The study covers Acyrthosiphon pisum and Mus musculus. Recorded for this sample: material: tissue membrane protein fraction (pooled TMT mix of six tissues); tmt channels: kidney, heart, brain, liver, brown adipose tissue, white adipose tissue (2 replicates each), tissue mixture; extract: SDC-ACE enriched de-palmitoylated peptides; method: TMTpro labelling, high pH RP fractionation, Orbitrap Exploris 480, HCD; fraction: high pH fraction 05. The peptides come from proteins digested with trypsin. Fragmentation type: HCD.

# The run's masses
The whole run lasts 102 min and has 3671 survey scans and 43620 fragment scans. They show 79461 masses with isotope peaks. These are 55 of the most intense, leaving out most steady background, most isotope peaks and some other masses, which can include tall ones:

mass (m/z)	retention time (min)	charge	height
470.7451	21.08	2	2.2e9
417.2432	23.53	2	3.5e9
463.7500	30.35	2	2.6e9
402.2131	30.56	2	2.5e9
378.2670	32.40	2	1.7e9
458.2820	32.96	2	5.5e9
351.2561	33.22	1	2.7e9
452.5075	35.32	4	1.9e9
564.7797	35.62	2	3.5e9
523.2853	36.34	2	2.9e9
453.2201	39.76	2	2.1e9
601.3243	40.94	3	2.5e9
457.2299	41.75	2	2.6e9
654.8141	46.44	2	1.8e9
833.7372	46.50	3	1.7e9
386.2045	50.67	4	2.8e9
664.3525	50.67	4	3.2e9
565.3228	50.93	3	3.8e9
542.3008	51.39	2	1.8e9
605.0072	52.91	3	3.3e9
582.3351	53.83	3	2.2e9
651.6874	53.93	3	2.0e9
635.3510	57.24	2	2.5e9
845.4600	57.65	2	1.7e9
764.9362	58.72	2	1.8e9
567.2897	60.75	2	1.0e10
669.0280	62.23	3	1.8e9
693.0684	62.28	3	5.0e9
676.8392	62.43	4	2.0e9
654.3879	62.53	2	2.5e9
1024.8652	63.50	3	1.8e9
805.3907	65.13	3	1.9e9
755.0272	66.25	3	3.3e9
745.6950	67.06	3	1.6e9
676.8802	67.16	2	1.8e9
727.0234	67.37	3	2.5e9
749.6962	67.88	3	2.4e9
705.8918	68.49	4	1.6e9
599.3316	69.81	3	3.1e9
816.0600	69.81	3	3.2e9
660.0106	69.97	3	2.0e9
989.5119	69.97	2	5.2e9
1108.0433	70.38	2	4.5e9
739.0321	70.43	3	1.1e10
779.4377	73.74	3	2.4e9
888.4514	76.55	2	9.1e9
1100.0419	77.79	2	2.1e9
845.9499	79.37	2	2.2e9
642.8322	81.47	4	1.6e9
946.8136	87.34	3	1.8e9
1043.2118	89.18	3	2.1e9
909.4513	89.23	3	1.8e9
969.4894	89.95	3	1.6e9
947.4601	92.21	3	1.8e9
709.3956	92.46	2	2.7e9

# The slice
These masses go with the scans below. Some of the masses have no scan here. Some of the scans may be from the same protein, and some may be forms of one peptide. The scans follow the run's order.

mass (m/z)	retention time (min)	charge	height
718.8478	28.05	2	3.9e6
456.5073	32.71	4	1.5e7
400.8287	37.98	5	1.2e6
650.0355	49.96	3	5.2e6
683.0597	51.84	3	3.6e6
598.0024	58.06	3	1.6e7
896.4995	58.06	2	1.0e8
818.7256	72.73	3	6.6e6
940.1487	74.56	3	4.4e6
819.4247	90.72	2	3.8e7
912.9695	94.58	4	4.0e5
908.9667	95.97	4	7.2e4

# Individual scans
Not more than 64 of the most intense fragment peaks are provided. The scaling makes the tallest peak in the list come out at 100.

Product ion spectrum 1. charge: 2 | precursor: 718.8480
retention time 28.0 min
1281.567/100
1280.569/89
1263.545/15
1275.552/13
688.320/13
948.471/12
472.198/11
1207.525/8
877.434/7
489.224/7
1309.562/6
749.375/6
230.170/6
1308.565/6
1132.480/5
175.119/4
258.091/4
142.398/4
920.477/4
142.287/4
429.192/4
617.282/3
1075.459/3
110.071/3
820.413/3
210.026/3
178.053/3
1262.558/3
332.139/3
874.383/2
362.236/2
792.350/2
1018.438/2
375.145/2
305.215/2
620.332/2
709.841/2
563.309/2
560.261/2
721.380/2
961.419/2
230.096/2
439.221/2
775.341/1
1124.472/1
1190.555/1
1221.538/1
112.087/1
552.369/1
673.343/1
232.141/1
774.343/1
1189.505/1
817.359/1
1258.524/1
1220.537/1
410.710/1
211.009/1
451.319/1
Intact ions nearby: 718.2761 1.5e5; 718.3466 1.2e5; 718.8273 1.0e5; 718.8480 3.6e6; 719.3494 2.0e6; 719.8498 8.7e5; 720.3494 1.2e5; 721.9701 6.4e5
Sequence: [+304.2071]-GGGSGEAGAPC[+57.0215]GR
Posterior probability: 99%
Close rivals: -
Ion assignments: 175.119 = y1; 232.141 = y2; 489.224 = y4; 560.261 = y5; 617.282 = y6; 688.320 = y7; 817.359 = y8; 874.383 = y9; 961.419 = y10; 1018.438 = y11; 1075.459 = y12; 362.236 = b1; 563.309 = b4; 620.332 = b5; 749.375 = b6; 820.413 = b7; 877.434 = b8; 948.471 = b9; 375.145 = y3-NH3; 472.198 = y4-NH3; 721.380 = a6; 920.477 = a9; 709.841 = prec-H2O²⁺; 112.087 = Imm-R-NH3; 305.215 = whole tag

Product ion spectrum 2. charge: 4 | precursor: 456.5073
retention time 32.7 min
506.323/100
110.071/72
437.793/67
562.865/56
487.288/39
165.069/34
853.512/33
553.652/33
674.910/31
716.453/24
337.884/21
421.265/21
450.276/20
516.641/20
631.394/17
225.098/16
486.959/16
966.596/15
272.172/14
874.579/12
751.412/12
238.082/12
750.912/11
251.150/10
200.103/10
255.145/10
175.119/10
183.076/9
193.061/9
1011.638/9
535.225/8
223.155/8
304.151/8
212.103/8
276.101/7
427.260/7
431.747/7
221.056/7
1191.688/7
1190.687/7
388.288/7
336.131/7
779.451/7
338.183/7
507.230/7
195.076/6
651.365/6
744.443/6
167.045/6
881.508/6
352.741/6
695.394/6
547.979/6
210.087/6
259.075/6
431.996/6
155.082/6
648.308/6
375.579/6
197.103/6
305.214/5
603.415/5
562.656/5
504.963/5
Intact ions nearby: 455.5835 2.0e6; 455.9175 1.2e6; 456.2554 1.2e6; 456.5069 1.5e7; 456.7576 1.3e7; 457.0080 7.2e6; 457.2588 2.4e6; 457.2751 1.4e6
Sequence: M[+15.9949]QAQSHLHGIK[+304.2071]PR
Posterior probability: 99%
Close rivals: -
Ion assignments: 175.119 = y1; 272.172 = y2; 352.741 = y3²⁺; 874.579 = y5; 437.793 = y5²⁺; 1011.638 = y6; 506.323 = y6²⁺; 337.884 = y6³⁺; 562.865 = y7²⁺; 375.579 = y7³⁺; 631.394 = y8²⁺; 421.265 = y8³⁺; 674.910 = y9²⁺; 450.276 = y9³⁺; 516.641 = y11³⁺; 276.101 = b2; 255.145 = y2-NH3; 212.103 = b2-CH4SO; 259.075 = b2-NH3; 197.103 = internal SH-CO; 200.103 = internal QA; 223.155 = internal HL-CO; 225.098 = internal SH; 251.150 = internal HL; 338.183 = internal SHL; 603.415 = internal GIK[+304.2071]; 110.071 = Imm-H; 305.214 = whole tag

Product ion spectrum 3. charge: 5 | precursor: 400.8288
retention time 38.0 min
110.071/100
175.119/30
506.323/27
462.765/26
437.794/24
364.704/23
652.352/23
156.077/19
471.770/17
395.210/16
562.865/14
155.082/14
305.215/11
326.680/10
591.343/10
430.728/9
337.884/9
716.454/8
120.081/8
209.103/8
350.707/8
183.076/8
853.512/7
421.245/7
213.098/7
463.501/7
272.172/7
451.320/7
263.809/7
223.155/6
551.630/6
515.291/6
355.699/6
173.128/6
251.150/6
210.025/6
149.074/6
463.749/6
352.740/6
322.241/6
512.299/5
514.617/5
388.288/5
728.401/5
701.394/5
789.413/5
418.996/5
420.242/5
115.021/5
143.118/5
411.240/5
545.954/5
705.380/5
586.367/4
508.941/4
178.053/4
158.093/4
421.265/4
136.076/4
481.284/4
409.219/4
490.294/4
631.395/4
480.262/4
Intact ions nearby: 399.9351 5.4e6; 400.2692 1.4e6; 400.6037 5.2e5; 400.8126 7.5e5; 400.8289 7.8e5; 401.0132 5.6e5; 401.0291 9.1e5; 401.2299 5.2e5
Sequence: [+304.2071]-QGTHITVVAHSRPVGH
Posterior probability: 99%
Close rivals: -
Ion assignments: 156.077 = y1; 213.098 = y2; 409.219 = y4; 652.352 = y6; 326.680 = y6²⁺; 789.413 = y7; 395.210 = y7²⁺; 263.809 = y7³⁺; 430.728 = y8²⁺; 480.262 = y9²⁺; 490.294 = b2; 591.343 = b3; 728.401 = b4; 364.704 = b4²⁺; 421.245 = b5²⁺; 471.770 = b6²⁺; 355.699 = b4-H2O²⁺; 462.765 = b6-H2O²⁺; 512.299 = b7-H2O²⁺; 209.103 = internal AH; 223.155 = internal HI-CO; 251.150 = internal HI; 110.071 = Imm-H; 305.215 = whole tag

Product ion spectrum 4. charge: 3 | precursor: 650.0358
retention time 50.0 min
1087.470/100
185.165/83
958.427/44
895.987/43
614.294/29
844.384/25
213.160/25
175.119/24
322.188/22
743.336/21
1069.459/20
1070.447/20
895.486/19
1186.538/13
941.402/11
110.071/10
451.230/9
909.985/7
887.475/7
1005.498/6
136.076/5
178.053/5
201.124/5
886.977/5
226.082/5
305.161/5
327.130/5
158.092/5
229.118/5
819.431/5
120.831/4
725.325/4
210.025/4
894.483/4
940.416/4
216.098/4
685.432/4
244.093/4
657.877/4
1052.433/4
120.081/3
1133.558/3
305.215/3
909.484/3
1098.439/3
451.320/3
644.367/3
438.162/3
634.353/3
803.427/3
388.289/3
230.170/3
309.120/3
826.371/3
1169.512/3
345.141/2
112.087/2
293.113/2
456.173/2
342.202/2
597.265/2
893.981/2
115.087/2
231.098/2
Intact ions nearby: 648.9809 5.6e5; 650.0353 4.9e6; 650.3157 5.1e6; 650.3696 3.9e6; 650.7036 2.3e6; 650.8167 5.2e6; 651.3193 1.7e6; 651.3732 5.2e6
Sequence: [+304.2071]-RLQIQGEGQASSTIR
Posterior probability: 80%
Close rivals: -
Ion assignments: 175.119 = y1; 634.353 = y6; 819.431 = y8; 1005.498 = y10; 1133.558 = y11; 657.877 = b9²⁺; 158.092 = y1-NH3; 685.432 = b3-NH3; 112.087 = Imm-R-NH3; 305.215 = whole tag

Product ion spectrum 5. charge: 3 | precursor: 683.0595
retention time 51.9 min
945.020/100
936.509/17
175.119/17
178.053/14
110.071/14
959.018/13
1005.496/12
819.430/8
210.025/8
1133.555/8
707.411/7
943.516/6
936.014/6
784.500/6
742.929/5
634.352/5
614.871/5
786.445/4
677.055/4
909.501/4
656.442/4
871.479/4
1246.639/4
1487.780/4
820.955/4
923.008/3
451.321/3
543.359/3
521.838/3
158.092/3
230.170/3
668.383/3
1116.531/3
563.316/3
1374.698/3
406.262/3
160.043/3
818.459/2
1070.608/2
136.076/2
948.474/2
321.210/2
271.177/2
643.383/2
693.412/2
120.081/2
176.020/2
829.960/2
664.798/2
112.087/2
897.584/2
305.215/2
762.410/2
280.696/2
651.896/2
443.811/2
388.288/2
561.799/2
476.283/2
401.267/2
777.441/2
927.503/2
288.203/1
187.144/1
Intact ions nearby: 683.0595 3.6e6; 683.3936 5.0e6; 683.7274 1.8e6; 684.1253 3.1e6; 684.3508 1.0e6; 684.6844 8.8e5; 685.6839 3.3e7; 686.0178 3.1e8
Sequence: [+304.2071]-VRLQIQGEGQASSTIR
Posterior probability: 99%
Close rivals: -
Ion assignments: 175.119 = y1; 288.203 = y2; 476.283 = y4; 563.316 = y5; 634.352 = y6; 762.410 = y7; 819.430 = y8; 948.474 = y9; 1005.496 = y10; 1133.555 = y11; 1246.639 = y12; 1374.698 = y13; 1487.780 = y14; 280.696 = b2²⁺; 401.267 = b4²⁺; 521.838 = b6²⁺; 614.871 = b8²⁺; 643.383 = b9²⁺; 707.411 = b10²⁺; 742.929 = b11²⁺; 786.445 = b12²⁺; 829.960 = b13²⁺; 158.092 = y1-NH3; 271.177 = y2-NH3; 1116.531 = y11-NH3; 543.359 = b2-NH3; 656.442 = b3-NH3; 784.500 = b4-NH3; 897.584 = b5-NH3; 777.441 = b12-H2O²⁺; 820.955 = b13-H2O²⁺; 871.479 = b14-H2O²⁺; 677.055 = prec-H2O³⁺; 112.087 = Imm-R-NH3; 305.215 = whole tag

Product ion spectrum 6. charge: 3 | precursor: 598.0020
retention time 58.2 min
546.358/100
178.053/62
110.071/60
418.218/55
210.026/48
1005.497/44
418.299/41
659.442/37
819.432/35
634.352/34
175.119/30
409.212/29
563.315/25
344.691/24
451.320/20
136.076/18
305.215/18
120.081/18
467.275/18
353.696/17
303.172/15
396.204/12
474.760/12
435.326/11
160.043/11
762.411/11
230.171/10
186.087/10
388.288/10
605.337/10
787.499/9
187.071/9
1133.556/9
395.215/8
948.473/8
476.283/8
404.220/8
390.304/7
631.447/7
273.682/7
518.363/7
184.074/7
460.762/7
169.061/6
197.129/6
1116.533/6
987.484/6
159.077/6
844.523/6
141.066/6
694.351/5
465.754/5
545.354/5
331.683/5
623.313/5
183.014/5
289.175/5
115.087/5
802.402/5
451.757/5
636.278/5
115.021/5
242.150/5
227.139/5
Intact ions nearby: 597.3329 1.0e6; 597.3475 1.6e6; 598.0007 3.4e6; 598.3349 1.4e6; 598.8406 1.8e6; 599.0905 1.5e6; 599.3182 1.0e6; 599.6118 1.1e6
Relative to scan 5, the neutral mass is about 255.17 Da lighter. The peaks in common include scan 5's y4, y5, y6, y7, y8, y9, y10 and y11.
Sequence: [+304.2071]-LQIQGEGQASSTIR
Posterior probability: 99%
Close rivals: -
Ion assignments: 175.119 = y1; 476.283 = y4; 563.315 = y5; 634.352 = y6; 762.411 = y7; 819.432 = y8; 948.473 = y9; 1005.497 = y10; 1133.556 = y11; 418.299 = b1; 546.358 = b2; 659.442 = b3; 787.499 = b4; 844.523 = b5; 802.402 = y8-NH3; 987.484 = y10-H2O; 1116.533 = y11-NH3; 390.304 = a1; 518.363 = a2; 631.447 = a3; 141.066 = internal AS-H2O; 159.077 = internal AS; 169.061 = internal GE-H2O; 186.087 = internal QG; 187.071 = internal GE; 242.150 = internal QI; 305.215 = whole tag

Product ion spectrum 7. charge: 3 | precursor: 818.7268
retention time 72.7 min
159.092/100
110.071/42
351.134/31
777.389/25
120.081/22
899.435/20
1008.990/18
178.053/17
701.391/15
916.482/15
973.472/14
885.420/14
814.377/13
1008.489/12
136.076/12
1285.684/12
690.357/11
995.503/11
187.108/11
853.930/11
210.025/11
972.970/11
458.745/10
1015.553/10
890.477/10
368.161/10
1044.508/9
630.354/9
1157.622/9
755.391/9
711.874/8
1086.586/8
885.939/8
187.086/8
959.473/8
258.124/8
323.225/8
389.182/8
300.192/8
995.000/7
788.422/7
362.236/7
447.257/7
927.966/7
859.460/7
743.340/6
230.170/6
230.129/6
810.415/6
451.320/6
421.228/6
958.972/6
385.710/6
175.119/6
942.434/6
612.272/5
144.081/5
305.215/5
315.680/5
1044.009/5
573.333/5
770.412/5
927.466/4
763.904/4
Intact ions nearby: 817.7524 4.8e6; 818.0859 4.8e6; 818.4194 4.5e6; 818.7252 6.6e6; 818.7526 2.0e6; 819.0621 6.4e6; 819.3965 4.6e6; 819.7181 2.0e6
Sequence: [+304.2071]-GPNGASAGVAAQHSQC[+57.0215]FAAWY
Posterior probability: 99%
Close rivals: -
Ion assignments: 368.161 = y2; 362.236 = b1; 573.333 = b3; 630.354 = b4; 701.391 = b5; 788.422 = b6; 859.460 = b7; 916.482 = b8; 1015.553 = b9; 1086.586 = b10; 1157.622 = b11; 1285.684 = b12; 711.874 = b13²⁺; 755.391 = b14²⁺; 899.435 = b16²⁺; 972.970 = b17²⁺; 1008.489 = b18²⁺; 1044.009 = b19²⁺; 770.412 = b6-H2O; 810.415 = b15-H2O²⁺; 230.129 = internal AW-CO; 258.124 = internal AW; 110.071 = Imm-H; 120.081 = Imm-F; 136.076 = Imm-Y; 159.092 = Imm-W; 305.215 = whole tag; 973.472 = b17²⁺ isotope; 1008.990 = b18²⁺ isotope; 1044.508 = b19²⁺ isotope

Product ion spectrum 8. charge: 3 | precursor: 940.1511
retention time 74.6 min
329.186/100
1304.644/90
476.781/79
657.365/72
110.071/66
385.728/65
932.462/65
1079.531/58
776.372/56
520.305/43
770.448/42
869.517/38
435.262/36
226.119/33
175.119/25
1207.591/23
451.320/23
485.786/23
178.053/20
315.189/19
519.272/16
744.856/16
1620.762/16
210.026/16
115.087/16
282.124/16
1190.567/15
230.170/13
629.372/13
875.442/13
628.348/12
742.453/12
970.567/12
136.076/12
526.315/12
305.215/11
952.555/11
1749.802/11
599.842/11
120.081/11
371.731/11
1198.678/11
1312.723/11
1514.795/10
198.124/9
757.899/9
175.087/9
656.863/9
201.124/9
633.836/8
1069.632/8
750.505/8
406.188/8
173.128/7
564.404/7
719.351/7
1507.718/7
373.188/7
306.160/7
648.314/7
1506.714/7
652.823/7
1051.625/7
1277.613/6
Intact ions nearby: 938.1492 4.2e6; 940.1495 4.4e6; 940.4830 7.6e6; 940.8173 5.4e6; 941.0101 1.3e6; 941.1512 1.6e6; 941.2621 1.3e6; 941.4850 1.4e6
Sequence: [+304.2071]-TNHLVTVEGGW[+15.9949]PQFGVGAEIC[+57.0215]AR
Posterior probability: 90%
Close rivals: -
Ion assignments: 175.119 = y1; 406.188 = y3; 519.272 = y4; 648.314 = y5; 719.351 = y6; 776.372 = y7; 875.442 = y8; 932.462 = y9; 1079.531 = y10; 1207.591 = y11; 1304.644 = y12; 652.823 = y12²⁺; 1506.714 = y13; 1620.762 = y15; 1749.802 = y16; 520.305 = b2; 657.365 = b3; 329.186 = b3²⁺; 770.448 = b4; 385.728 = b4²⁺; 869.517 = b5; 435.262 = b5²⁺; 970.567 = b6; 485.786 = b6²⁺; 1069.632 = b7; 1198.678 = b8; 599.842 = b8²⁺; 628.348 = b9²⁺; 1312.723 = b10; 656.863 = b10²⁺; 1514.795 = b11; 757.899 = b11²⁺; 1190.567 = y11-NH3; 744.856 = y13-H2O²⁺; 952.555 = b6-H2O; 476.781 = b6-H2O²⁺; 1051.625 = b7-H2O; 526.315 = b7-H2O²⁺; 629.372 = a3; 742.453 = a4; 173.128 = internal VT-CO; 198.124 = internal PQ-CO; 201.124 = internal VT; 226.119 = internal PQ; 373.188 = internal PQF; 110.071 = Imm-H; 120.081 = Imm-F; 305.215 = whole tag; 1507.718 = y13 isotope

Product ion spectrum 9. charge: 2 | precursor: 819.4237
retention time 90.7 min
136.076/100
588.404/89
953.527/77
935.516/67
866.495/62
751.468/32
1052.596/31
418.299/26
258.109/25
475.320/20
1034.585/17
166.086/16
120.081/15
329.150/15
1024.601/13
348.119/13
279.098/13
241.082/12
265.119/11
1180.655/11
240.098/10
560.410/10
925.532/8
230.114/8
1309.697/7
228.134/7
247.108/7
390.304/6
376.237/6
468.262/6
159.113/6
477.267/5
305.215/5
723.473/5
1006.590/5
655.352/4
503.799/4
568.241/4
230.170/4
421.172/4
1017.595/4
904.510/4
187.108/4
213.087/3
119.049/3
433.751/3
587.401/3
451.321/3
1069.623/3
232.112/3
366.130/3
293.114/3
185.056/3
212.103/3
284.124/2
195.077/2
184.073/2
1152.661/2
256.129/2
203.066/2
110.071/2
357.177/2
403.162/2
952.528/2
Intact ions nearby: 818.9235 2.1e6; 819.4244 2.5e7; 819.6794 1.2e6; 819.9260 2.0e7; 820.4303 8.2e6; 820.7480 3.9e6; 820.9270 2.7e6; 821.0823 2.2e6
Sequence: [+304.2071]-IGLYDSVQEYF
Posterior probability: 99%
Close rivals: -
Ion assignments: 166.086 = y1; 329.150 = y2; 418.299 = b1; 475.320 = b2; 588.404 = b3; 751.468 = b4; 866.495 = b5; 953.527 = b6; 1052.596 = b7; 1180.655 = b8; 1309.697 = b9; 568.241 = y4-H2O; 935.516 = b6-H2O; 1034.585 = b7-H2O; 390.304 = a1; 560.410 = a3; 723.473 = a4; 925.532 = a6; 1024.601 = a7; 1152.661 = a8; 159.113 = internal SV-CO; 185.056 = internal DS-H2O; 187.108 = internal SV; 203.066 = internal DS; 228.134 = internal VQ; 230.114 = internal QE-CO; 240.098 = internal QE-H2O; 258.109 = internal QE; 265.119 = internal EY-CO; 279.098 = internal YD; 293.114 = internal EY; 348.119 = internal YDS-H2O; 357.177 = internal VQE; 366.130 = internal YDS; 403.162 = internal QEY-H2O; 421.172 = internal QEY; 120.081 = Imm-F; 136.076 = Imm-Y; 305.215 = whole tag

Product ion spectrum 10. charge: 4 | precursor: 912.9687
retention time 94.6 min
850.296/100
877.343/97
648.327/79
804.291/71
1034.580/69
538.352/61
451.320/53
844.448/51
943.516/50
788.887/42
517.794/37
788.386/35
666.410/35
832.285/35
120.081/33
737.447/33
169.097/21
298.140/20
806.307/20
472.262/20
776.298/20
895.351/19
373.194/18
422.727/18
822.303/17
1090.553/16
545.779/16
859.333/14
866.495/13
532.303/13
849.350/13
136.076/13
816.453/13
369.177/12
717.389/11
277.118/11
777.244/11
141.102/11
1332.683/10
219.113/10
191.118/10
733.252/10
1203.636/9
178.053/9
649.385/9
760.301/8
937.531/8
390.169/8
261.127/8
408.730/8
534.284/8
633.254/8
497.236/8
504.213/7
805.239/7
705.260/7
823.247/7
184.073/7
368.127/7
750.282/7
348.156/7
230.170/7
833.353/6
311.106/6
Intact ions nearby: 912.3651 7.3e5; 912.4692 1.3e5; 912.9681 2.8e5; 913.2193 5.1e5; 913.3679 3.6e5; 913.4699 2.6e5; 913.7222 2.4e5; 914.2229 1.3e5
Sequence: [+304.2071]-DNNPVVM[+15.9949]LENELM[+15.9949]YGVAFELPAEAQSK[+304.2071]
Posterior probability: 99%
Close rivals: -
Ion assignments: 451.320 = y1; 538.352 = y2; 666.410 = y3; 737.447 = y4; 866.495 = y5; 937.531 = y6; 1034.580 = y7; 517.794 = y7²⁺; 534.284 = b2; 648.327 = b3; 844.448 = b5; 943.516 = b6; 1090.553 = b7; 1203.636 = b8; 1332.683 = b9; 649.385 = y3-NH3; 816.453 = a5; 141.102 = internal PA-CO; 169.097 = internal PA; 191.118 = internal AF-CO; 219.113 = internal AF; 261.127 = internal M[+15.9949]L; 277.118 = internal FE; 298.140 = internal PAE; 311.106 = internal M[+15.9949]Y; 348.156 = internal AFE; 368.127 = internal M[+15.9949]YG; 369.177 = internal PAEA; 390.169 = internal M[+15.9949]LE; 497.236 = internal PAEAQ; 504.213 = internal M[+15.9949]LEN; 120.081 = Imm-F; 136.076 = Imm-Y

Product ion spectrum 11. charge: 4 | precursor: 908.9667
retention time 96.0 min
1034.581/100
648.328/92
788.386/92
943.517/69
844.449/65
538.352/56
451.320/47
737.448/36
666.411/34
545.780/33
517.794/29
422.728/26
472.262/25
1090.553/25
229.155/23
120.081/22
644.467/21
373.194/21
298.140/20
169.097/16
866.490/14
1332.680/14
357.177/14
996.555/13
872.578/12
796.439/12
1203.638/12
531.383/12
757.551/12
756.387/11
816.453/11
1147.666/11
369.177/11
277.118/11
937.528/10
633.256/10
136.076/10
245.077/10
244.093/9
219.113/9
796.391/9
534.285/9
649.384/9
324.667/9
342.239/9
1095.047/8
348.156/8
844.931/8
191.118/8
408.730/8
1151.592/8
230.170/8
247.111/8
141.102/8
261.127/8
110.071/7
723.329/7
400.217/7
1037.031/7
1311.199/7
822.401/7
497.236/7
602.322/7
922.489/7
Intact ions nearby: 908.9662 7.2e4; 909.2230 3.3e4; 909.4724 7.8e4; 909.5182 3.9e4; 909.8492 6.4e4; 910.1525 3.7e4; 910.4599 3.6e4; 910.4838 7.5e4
Compared with scan 10, the neutral mass is about 16.01 Da lighter. Recurring here: that scan's y1, y2, y3, y4, y5, y6, y7 and y7²⁺.
Sequence: [+304.2071]-DNNPVVM[+15.9949]LENELMYGVAFELPAEAQSK[+304.2071]
Posterior probability: 99%
Close rivals: -
Ion assignments: 451.320 = y1; 538.352 = y2; 666.411 = y3; 737.448 = y4; 866.490 = y5; 937.528 = y6; 1034.581 = y7; 517.794 = y7²⁺; 1147.666 = y8; 534.285 = b2; 648.328 = b3; 844.449 = b5; 943.517 = b6; 1090.553 = b7; 1203.638 = b8; 1332.680 = b9; 649.384 = y3-NH3; 816.453 = a5; 141.102 = internal PA-CO; 169.097 = internal PA; 191.118 = internal AF-CO; 219.113 = internal AF; 244.093 = internal EN; 247.111 = internal VM[+15.9949]; 261.127 = internal M[+15.9949]L; 277.118 = internal FE; 298.140 = internal PAE; 348.156 = internal AFE; 357.177 = internal LEN; 369.177 = internal PAEA; 497.236 = internal PAEAQ; 120.081 = Imm-F; 136.076 = Imm-Y

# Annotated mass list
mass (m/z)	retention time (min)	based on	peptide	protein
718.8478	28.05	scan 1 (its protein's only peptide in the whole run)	[+304.2071]-GGGSGEAGAPC[+57.0215]GR	Syt3 (rests on one peptide)
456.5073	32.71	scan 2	M[+15.9949]QAQSHLHGIK[+304.2071]PR	Ucp1
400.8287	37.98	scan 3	[+304.2071]-QGTHITVVAHSRPVGH	Pdhb
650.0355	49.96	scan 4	[+304.2071]-RLQIQGEGQASSTIR (uncertain)	Ucp1, if the peptide is right
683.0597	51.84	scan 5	[+304.2071]-VRLQIQGEGQASSTIR	Ucp1
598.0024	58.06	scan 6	[+304.2071]-LQIQGEGQASSTIR	Ucp1
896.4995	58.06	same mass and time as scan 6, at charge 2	[+304.2071]-LQIQGEGQASSTIR	Ucp1
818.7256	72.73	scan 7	[+304.2071]-GPNGASAGVAAQHSQC[+57.0215]FAAWY	Pdhb
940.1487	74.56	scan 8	[+304.2071]-TNHLVTVEGGW[+15.9949]PQFGVGAEIC[+57.0215]AR	Pdhb
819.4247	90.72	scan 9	[+304.2071]-IGLYDSVQEYF	Ucp1
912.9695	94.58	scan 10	[+304.2071]-DNNPVVM[+15.9949]LENELM[+15.9949]YGVAFELPAEAQSK[+304.2071]	Pdhb
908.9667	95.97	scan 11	[+304.2071]-DNNPVVM[+15.9949]LENELMYGVAFELPAEAQSK[+304.2071]	Pdhb

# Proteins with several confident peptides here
- Scans 2, 5, 6 and 9: 4 peptides of Mitochondrial brown fat uncoupling protein 1 (Ucp1, P12242). These scans cover residues 39-54, 93-103 and 141-153 of its 307 residues. Scan 4 may belong here too.
- Scans 3, 7, 8, 10 and 11: 4 peptides of Pyruvate dehydrogenase E1 component subunit beta, mitochondrial (Pdhb, Q9D051). These scans cover residues 146-166, 193-219, 233-248 and 286-308 of its 359 residues.